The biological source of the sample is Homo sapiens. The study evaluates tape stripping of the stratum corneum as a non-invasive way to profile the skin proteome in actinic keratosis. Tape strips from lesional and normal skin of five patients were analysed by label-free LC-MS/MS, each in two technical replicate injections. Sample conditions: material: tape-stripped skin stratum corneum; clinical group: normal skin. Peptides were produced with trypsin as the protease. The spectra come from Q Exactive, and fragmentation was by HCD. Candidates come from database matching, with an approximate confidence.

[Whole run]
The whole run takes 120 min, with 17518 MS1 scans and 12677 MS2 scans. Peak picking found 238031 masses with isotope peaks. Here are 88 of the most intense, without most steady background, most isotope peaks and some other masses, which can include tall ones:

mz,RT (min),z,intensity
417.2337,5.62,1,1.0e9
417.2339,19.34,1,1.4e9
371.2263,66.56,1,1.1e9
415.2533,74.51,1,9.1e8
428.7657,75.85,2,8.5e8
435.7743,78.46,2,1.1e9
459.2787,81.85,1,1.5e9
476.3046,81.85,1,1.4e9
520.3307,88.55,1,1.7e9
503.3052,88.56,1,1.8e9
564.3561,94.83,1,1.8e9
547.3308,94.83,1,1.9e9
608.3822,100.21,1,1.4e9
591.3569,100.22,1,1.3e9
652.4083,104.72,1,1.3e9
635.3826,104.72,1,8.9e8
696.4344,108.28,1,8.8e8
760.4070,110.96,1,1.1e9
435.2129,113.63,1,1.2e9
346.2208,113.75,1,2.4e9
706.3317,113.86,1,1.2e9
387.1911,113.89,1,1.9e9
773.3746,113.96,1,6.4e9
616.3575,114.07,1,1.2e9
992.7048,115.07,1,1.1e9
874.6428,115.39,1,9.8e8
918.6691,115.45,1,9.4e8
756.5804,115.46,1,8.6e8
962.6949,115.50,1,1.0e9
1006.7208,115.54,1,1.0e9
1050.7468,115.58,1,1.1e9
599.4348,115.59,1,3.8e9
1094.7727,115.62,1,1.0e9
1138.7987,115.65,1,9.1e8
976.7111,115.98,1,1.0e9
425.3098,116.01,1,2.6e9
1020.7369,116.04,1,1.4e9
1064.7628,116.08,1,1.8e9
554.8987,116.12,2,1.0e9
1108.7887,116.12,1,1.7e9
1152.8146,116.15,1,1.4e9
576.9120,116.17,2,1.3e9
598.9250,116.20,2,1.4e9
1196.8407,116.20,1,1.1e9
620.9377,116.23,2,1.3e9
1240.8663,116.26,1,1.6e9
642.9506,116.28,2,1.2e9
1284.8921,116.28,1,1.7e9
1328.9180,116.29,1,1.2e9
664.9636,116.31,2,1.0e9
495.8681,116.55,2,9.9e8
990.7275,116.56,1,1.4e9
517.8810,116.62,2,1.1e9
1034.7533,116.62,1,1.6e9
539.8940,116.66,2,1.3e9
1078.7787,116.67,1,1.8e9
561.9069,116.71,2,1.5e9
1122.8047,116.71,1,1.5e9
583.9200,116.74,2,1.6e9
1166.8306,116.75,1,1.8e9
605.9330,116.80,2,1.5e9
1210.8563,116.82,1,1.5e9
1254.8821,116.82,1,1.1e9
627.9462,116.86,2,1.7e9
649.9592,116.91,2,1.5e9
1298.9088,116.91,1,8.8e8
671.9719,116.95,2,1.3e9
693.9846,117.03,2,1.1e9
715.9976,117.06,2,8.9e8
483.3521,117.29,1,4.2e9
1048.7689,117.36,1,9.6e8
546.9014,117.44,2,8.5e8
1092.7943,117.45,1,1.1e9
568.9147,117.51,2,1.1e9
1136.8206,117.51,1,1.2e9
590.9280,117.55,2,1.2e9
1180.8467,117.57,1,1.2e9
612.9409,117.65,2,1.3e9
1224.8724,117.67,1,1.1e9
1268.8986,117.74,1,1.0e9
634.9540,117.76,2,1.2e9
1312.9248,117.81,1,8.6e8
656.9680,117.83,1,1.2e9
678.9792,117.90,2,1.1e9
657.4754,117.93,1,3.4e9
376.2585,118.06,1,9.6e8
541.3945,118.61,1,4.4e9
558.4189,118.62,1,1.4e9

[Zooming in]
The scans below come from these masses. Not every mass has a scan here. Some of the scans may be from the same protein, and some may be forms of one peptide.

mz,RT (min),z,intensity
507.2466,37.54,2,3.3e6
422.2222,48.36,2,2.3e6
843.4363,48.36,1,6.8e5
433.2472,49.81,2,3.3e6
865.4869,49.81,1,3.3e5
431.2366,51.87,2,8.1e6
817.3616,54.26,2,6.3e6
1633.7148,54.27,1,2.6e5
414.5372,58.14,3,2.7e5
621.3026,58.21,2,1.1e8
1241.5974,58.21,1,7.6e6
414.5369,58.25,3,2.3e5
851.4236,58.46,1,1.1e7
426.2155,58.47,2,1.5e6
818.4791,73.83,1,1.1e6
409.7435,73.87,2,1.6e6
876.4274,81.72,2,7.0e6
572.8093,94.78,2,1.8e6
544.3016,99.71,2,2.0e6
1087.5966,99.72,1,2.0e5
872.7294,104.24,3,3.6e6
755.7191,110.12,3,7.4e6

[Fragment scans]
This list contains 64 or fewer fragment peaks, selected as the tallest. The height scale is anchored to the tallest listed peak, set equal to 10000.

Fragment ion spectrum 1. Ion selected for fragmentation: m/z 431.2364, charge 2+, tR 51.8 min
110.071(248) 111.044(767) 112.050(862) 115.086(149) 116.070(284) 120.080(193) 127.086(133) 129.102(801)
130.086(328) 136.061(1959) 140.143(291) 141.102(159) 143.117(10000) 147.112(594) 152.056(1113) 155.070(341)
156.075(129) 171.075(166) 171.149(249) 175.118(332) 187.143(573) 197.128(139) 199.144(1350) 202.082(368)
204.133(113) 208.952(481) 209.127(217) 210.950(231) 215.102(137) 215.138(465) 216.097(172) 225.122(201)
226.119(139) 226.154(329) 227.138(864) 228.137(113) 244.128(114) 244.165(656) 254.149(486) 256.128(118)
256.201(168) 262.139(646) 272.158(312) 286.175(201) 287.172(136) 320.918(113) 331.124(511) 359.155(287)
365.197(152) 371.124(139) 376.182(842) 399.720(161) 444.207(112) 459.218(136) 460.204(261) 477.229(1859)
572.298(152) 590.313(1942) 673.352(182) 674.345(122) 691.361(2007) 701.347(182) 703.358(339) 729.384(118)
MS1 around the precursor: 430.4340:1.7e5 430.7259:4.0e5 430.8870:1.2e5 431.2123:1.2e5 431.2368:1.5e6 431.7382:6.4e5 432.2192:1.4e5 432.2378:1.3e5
Peak identities: none made
Match: not identified

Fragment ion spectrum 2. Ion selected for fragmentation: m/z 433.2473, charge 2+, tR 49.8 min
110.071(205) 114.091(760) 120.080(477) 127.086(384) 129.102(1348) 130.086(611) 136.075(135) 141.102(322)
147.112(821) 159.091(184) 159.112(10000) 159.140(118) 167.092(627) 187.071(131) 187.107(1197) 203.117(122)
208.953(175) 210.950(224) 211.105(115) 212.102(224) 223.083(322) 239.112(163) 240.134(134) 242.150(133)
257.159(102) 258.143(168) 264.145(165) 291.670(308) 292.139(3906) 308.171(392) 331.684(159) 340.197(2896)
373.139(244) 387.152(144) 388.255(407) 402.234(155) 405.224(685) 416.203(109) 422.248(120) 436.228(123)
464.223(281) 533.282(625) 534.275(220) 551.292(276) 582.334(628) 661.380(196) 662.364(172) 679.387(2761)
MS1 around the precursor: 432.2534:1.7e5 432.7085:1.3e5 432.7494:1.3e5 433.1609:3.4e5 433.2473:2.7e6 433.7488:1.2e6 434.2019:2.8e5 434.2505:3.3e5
Peak identities: 110.071 (imm(H)), 129.102 (y1-H2O), 130.086 (y1-NH3), 147.112 (y1), 159.112 (a2), 187.107 (b2), 242.150 (internal-LQ), 257.159 (y2-H2O), 258.143 (y2-NH3), 264.145 (internal-PH(cam)-CO), 291.670 (y4 2+), 292.139 (internal-PH(cam)), 308.171 (internal-H(cam)L), 331.684 (y5-NH3 2+), 340.197 (y5 2+), 388.255 (y3), 405.224 (internal-PH(cam)L), 436.228 (internal-H(cam)LQ), 533.282 (internal-PH(cam)LQ), 582.334 (y4), 662.364 (y5-NH3), 679.387 (y5)
Match: SVPH(cam)LQK - 90%
Source protein: Annexin A2 (ANXA2, P07355) (or a close relative)

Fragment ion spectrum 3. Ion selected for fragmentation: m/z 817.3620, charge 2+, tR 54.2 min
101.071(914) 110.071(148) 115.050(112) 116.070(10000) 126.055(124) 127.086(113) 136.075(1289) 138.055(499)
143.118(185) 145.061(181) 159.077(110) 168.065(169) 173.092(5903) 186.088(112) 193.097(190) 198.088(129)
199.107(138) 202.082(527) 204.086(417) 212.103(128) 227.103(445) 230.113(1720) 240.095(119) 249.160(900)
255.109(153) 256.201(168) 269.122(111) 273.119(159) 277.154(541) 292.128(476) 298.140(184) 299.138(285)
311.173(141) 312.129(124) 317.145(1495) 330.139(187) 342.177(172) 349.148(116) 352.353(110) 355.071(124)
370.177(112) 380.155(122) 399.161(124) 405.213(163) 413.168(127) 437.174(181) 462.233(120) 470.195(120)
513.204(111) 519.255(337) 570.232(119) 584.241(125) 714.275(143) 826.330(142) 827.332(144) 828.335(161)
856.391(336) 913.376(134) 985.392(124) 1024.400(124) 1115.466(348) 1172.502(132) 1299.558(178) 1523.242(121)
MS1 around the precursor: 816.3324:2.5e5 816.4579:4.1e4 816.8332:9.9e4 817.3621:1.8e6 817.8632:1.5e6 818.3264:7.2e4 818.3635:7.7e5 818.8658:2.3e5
Peak identities: 101.071 (imm(Q)), 115.050 (internal-GG), 116.070 (y1), 136.075 (imm(Y)), 145.061 (internal-GS), 159.077 (internal-AS), 173.092 (y2), 186.088 (internal-QG), 202.082 (internal-GGS), 212.103 (y3-H2O), 230.113 (y3), 249.160 (a2), 269.122 (internal-GGPG), 273.119 (internal-GSGA), 277.154 (b2), 292.128 (internal-YQ), 299.138 (y4-H2O), 317.145 (y4), 349.148 (internal-YQG), 405.213 (b3), 462.233 (b4), 519.255 (b5), 856.391 (b10-H2O), 1115.466 (y16), 1299.558 (b17-H2O)
Match: LYQGGPGGGSGGGGSGASGGP - 90%
Source protein: Heat shock-related 70 kDa protein 2 (HSPA2, P54652)

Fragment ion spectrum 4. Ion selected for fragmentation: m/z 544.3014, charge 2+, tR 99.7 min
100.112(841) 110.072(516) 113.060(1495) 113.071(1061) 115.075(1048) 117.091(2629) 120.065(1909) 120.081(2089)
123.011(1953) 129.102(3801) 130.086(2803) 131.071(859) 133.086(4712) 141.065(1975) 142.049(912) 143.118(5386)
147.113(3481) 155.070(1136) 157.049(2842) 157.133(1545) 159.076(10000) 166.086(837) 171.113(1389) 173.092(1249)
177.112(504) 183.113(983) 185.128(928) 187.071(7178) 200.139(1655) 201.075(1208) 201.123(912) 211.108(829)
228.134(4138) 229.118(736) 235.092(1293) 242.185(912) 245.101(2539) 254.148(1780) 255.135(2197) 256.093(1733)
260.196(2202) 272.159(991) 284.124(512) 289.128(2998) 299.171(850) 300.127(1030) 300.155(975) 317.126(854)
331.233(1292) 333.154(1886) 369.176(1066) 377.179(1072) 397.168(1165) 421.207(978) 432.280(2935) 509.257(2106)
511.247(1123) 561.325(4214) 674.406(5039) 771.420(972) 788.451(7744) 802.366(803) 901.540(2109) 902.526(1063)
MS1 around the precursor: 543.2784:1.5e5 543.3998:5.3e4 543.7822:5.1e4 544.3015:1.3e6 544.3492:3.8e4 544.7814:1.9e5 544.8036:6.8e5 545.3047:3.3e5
Peak identities: 129.102 (y1-H2O), 130.086 (y1-NH3), 147.113 (y1), 157.133 (internal-AL-CO), 159.076 (a2), 173.092 (internal-TA), 185.128 (internal-AL), 187.071 (b2), 200.139 (internal-LN-CO), 228.134 (internal-LN), 242.185 (y2-H2O), 260.196 (y2), 272.159 (a3), 299.171 (internal-ALN), 300.155 (b3), 331.233 (y3), 397.168 (b4-NH3), 432.280 (y4), 561.325 (y5), 674.406 (y6), 771.420 (y7-NH3), 788.451 (y7), 901.540 (y8)
Match: DALNIETAIK - 99%
Source protein: Annexin A2 (ANXA2, P07355) (or a close relative)

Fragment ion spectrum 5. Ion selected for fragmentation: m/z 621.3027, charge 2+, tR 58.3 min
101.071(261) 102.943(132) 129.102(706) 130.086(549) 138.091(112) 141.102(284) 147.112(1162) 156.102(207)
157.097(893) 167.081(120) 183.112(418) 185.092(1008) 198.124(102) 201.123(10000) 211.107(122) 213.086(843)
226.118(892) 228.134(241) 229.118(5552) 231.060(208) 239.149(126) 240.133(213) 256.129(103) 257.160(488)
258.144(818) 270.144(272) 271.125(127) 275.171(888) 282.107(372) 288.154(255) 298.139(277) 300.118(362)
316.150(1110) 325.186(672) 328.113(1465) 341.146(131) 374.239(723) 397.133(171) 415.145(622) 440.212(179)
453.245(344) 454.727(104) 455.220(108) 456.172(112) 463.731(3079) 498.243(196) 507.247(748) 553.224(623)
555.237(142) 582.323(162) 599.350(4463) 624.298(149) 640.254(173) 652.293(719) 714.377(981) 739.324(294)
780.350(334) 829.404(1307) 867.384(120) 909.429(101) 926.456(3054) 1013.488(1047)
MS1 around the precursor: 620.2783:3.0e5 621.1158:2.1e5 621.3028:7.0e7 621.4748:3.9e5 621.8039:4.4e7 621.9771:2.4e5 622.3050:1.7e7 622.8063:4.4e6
Peak identities: 101.071 (imm(Q)), 129.102 (y1-H2O), 130.086 (y1-NH3), 147.112 (y1), 157.097 (internal-SP-CO), 167.081 (internal-SP-H2O), 185.092 (internal-SP), 198.124 (internal-PQ-CO), 201.123 (a2), 211.107 (b2-H2O), 213.086 (internal-PD), 226.118 (internal-PQ), 228.134 (internal-QV), 229.118 (b2), 231.060 (internal-DD), 257.160 (y2-H2O), 258.144 (y2-NH3), 275.171 (y2), 282.107 (internal-SPD-H2O), 288.154 (a3), 298.139 (b3-H2O), 300.118 (internal-SPD), 316.150 (b3), 325.186 (internal-PQV), 328.113 (internal-PDD), 341.146 (internal-DPQ), 374.239 (y3), 415.145 (internal-SPDD), 440.212 (internal-DPQV), 453.245 (internal-PQVQ), 454.727 (y8-H2O 2+), 455.220 (y8-NH3 2+), 456.172 (internal-DDPQ), 463.731 (y8 2+), 498.243 (y9-H2O 2+), 507.247 (y9 2+), 553.224 (internal-PDDPQ), 582.323 (y5-NH3), 599.350 (y5), 652.293 (internal-PDDPQV), 714.377 (y6), 829.404 (y7), 909.429 (y8-NH3), 926.456 (y8), 1013.488 (y9)
Match: DLSPDDPQVQK - 99%
Source protein: Cystatin-M (CST6, Q15828)

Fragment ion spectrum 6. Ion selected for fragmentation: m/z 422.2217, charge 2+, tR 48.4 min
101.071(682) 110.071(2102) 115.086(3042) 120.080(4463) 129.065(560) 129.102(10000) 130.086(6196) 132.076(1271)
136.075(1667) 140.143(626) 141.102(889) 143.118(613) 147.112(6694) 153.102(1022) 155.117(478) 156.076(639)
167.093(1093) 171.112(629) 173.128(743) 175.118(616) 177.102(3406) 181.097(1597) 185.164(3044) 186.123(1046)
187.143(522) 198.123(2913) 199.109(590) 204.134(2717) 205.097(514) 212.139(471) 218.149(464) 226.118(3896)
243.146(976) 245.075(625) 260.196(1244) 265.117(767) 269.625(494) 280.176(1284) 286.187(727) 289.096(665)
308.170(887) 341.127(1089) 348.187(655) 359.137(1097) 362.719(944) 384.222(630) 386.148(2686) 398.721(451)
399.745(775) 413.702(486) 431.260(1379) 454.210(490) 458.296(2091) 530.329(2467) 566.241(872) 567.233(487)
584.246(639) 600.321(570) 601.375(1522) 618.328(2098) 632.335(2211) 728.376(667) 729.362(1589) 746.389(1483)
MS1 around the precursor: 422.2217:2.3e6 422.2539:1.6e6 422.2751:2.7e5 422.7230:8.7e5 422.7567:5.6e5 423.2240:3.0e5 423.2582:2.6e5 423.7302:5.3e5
Peak identities: 101.071 (imm(Q)), 129.102 (y1-H2O), 130.086 (y1-NH3), 147.112 (y1), 198.123 (a2), 226.118 (b2), 260.196 (y2), 341.127 (internal-C(cam)PT-H2O), 359.137 (internal-C(cam)PT), 386.148 (b3), 458.296 (y4), 566.241 (b5-H2O), 584.246 (b5), 600.321 (y5-H2O), 618.328 (y5), 728.376 (y6-H2O), 729.362 (y6-NH3), 746.389 (y6)
Match: PQC(cam)PTIK - 98%
Source protein: Cathepsin B (CTSB, P07858)

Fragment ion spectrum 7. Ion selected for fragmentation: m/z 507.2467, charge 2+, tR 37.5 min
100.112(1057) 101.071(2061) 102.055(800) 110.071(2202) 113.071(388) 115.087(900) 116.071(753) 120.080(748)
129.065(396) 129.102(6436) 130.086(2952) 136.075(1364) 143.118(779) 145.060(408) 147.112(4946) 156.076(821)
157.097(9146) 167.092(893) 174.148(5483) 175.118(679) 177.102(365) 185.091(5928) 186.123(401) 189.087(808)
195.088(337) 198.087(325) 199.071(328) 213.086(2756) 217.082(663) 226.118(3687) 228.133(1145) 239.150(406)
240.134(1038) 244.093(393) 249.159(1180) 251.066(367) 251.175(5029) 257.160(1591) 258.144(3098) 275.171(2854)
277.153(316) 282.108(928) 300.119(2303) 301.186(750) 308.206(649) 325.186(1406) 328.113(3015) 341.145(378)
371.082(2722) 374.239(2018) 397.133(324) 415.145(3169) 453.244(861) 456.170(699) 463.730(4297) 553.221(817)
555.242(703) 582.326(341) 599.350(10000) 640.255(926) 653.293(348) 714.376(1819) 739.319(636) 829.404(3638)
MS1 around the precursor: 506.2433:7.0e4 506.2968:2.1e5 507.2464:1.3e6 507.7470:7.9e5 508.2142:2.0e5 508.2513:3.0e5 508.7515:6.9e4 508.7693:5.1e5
Compared with scan 5, the neutral mass is about 228.11 Da lighter. The peaks in common include scan 5's y1, y2, y3, y5, y6, y7 and y8 2+.
Peak identities: 101.071 (imm(Q)), 129.102 (y1-H2O), 130.086 (y1-NH3), 147.112 (y1), 157.097 (a2), 185.091 (b2), 213.086 (internal-PD), 226.118 (internal-PQ), 228.133 (internal-QV), 257.160 (y2-H2O), 258.144 (y2-NH3), 275.171 (y2), 282.108 (b3-H2O), 300.119 (b3), 325.186 (internal-PQV), 328.113 (internal-PDD), 341.145 (internal-DPQ), 374.239 (y3), 397.133 (b4-H2O), 415.145 (b4), 453.244 (internal-PQVQ), 456.170 (internal-DDPQ), 463.730 (y8 2+), 553.221 (internal-PDDPQ), 582.326 (y5-NH3), 599.350 (y5), 640.255 (b6), 714.376 (y6), 739.319 (b7), 829.404 (y7)
Match: SPDDPQVQK - 99%
Source protein: Cystatin-M (CST6, Q15828)

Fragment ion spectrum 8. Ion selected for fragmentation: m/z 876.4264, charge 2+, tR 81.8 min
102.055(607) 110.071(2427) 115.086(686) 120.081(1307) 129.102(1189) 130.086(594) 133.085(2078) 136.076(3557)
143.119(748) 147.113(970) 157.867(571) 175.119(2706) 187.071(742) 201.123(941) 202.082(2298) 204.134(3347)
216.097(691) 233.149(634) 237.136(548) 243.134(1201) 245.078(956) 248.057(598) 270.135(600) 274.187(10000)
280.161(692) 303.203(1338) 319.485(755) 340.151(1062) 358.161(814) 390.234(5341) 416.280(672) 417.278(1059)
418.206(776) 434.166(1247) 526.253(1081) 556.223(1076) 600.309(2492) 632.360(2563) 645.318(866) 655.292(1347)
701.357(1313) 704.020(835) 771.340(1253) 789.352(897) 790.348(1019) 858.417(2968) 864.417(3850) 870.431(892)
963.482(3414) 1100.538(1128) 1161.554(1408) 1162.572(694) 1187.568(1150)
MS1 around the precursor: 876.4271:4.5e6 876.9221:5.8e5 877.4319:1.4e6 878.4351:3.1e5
Peak identities: 110.071 (imm(H)), 136.076 (imm(Y)), 175.119 (y1), 201.123 (internal-SL), 202.082 (b2), 237.136 (internal-HV), 274.187 (y2), 434.166 (b4-H2O), 526.253 (b9 2+), 600.309 (y5), 701.357 (y6), 771.340 (b7-H2O), 789.352 (b7), 864.417 (y7), 963.482 (y8), 1100.538 (y9), 1187.568 (y10)
Match: (cam)-GSYSLSHVYTPNDVR - 40%
Source protein: Beta-hexosaminidase subunit beta (HEXB, P07686), if the peptide is right

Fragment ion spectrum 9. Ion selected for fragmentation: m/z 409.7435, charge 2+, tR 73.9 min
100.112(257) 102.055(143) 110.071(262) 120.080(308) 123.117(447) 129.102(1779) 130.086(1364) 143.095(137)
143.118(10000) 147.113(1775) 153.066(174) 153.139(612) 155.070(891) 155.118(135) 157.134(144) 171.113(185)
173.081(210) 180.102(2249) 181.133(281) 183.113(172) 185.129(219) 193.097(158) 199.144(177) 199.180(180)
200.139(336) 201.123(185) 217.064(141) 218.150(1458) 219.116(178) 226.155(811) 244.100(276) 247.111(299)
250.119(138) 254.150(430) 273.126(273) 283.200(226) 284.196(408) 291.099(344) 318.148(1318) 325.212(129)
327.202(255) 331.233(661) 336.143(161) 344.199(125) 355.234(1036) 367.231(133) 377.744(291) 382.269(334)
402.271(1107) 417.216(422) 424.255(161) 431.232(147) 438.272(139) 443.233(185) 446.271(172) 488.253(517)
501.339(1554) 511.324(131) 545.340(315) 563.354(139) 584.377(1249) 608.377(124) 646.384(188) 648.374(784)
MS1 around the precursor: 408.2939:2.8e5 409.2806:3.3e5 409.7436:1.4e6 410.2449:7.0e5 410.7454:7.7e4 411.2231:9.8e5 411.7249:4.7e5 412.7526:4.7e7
Peak identities: 129.102 (y1-H2O), 130.086 (y1-NH3), 143.118 (a1), 147.113 (y1), 157.134 (internal-AL-CO), 171.113 (b1), 185.129 (internal-AL), 200.139 (y2-H2O), 201.123 (y2-NH3), 218.150 (y2), 219.116 (internal-M(ox)V-CO), 247.111 (internal-M(ox)V), 254.150 (b2-CH4SO), 284.196 (internal-VAL), 318.148 (b2), 331.233 (y3), 355.234 (internal-VALA), 377.744 (p-CH4SO 2+), 402.271 (y4), 417.216 (b3), 424.255 (b4-CH4SO), 431.232 (internal-M(ox)VAL), 488.253 (b4), 501.339 (y5), 584.377 (y6-CH4SO), 608.377 (b6-CH4SO), 648.374 (y6)
Match: (cam)-LM(ox)VALAK - 90%
Source protein: Annexin A2 (ANXA2, P07355) (or a close relative)

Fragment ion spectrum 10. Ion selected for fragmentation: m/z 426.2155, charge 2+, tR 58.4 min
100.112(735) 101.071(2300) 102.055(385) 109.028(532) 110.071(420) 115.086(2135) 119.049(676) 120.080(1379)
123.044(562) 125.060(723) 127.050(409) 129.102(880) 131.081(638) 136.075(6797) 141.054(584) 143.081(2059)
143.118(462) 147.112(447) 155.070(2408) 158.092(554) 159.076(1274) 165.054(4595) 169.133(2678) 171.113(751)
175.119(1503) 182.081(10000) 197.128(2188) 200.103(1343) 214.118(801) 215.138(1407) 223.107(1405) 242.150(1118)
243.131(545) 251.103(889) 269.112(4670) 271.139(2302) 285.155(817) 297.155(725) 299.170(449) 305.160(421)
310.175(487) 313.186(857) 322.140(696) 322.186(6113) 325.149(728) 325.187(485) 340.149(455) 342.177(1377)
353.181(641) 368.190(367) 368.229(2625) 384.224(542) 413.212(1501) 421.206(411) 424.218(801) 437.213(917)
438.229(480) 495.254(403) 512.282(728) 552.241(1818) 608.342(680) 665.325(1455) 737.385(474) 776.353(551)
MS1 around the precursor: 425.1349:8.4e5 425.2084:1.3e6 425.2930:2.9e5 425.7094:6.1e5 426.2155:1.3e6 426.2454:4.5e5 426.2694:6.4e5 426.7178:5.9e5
Peak identities: 101.071 (imm(Q)), 115.086 (a2), 136.075 (imm(Y)), 143.081 (b2), 182.081 (y1), 242.150 (internal-AAV), 251.103 (y2-H2O), 269.112 (y2), 271.139 (b3), 313.186 (internal-AAVA), 322.140 (y3-H2O), 325.149 (b4-NH3), 340.149 (y3), 342.177 (b4), 413.212 (b5), 421.206 (y4-H2O), 495.254 (b6-NH3), 512.282 (b6)
Match: AAQAAVASY - 99%
Source protein: Cystatin-M (CST6, Q15828)

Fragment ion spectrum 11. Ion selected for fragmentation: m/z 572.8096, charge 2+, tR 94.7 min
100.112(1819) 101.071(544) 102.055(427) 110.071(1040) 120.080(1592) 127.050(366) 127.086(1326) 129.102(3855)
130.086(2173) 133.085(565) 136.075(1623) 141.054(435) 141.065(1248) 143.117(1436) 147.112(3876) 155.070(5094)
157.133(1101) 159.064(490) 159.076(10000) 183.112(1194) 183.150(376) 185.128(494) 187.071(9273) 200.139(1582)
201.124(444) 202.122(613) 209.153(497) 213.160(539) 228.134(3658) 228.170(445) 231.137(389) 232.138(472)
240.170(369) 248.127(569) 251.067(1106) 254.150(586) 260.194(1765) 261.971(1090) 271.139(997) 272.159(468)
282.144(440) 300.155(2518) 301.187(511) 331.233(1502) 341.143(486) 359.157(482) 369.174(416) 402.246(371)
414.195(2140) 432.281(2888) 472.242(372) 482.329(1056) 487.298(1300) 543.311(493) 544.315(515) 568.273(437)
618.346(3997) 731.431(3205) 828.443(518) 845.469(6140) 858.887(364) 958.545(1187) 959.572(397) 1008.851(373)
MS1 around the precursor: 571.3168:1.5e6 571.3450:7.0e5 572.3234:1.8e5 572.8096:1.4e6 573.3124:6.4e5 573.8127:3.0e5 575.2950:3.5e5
Relative to scan 4, the neutral mass is about 57.02 Da heavier. Recurring here: that scan's b2, b3, y1, y2, y3 and y4. Moved by the same mass: scan 4's y5 to 618.346, y6 to 731.431, y7 to 845.469, y8 to 958.545.
Peak identities: 129.102 (y1-H2O), 130.086 (y1-NH3), 147.112 (y1), 157.133 (internal-AL-CO), 159.076 (a2), 185.128 (internal-AL), 187.071 (b2), 200.139 (internal-LN-CO), 228.134 (internal-LN), 260.194 (y2), 272.159 (a3), 282.144 (b3-H2O), 300.155 (b3), 331.233 (y3), 341.143 (internal-E(cam)TA-H2O), 359.157 (internal-E(cam)TA), 414.195 (b4), 432.281 (y4), 472.242 (internal-IE(cam)TA), 618.346 (y5), 731.431 (y6), 828.443 (y7-NH3), 845.469 (y7), 958.545 (y8)
Match: DALNIE(cam)TAIK - 90%
Source protein: Annexin A2 (ANXA2, P07355) (or a close relative)

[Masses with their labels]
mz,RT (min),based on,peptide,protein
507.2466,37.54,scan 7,SPDDPQVQK,CST6
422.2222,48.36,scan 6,PQC(cam)PTIK,CTSB
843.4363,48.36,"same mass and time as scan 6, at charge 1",PQC(cam)PTIK,CTSB
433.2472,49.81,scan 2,SVPH(cam)LQK,ANXA2 (or a close relative)
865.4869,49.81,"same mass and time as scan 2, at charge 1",SVPH(cam)LQK,ANXA2 (or a close relative)
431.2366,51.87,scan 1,unlabelled,-
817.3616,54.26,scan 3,LYQGGPGGGSGGGGSGASGGP,HSPA2
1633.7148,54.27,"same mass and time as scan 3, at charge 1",LYQGGPGGGSGGGGSGASGGP,HSPA2
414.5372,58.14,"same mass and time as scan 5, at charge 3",DLSPDDPQVQK,CST6
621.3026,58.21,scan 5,DLSPDDPQVQK,CST6
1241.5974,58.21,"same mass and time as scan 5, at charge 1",DLSPDDPQVQK,CST6
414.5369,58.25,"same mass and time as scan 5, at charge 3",DLSPDDPQVQK,CST6
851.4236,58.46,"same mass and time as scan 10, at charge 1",AAQAAVASY,CST6
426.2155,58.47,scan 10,AAQAAVASY,CST6
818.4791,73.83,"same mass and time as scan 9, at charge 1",(cam)-LM(ox)VALAK,ANXA2 (or a close relative)
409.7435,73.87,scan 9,(cam)-LM(ox)VALAK,ANXA2 (or a close relative)
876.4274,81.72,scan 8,(cam)-GSYSLSHVYTPNDVR (only a guess),"HEXB, if the peptide is right"
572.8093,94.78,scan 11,DALNIE(cam)TAIK,ANXA2 (or a close relative)
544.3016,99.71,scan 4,DALNIETAIK,ANXA2 (or a close relative)
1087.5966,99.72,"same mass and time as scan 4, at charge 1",DALNIETAIK,ANXA2 (or a close relative)
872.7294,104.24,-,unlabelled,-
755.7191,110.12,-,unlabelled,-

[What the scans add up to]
- Scans 2, 4, 9 and 11: 3 peptides of Annexin A2 (ANXA2, P07355). These scans cover residues 38-47, 170-176 and 221-227 of its 339 residues. Each could also come from a close relative.
- Scans 5, 7 and 10: 3 peptides of Cystatin-M (CST6, Q15828). These scans cover residues 40-59 of its 149 residues.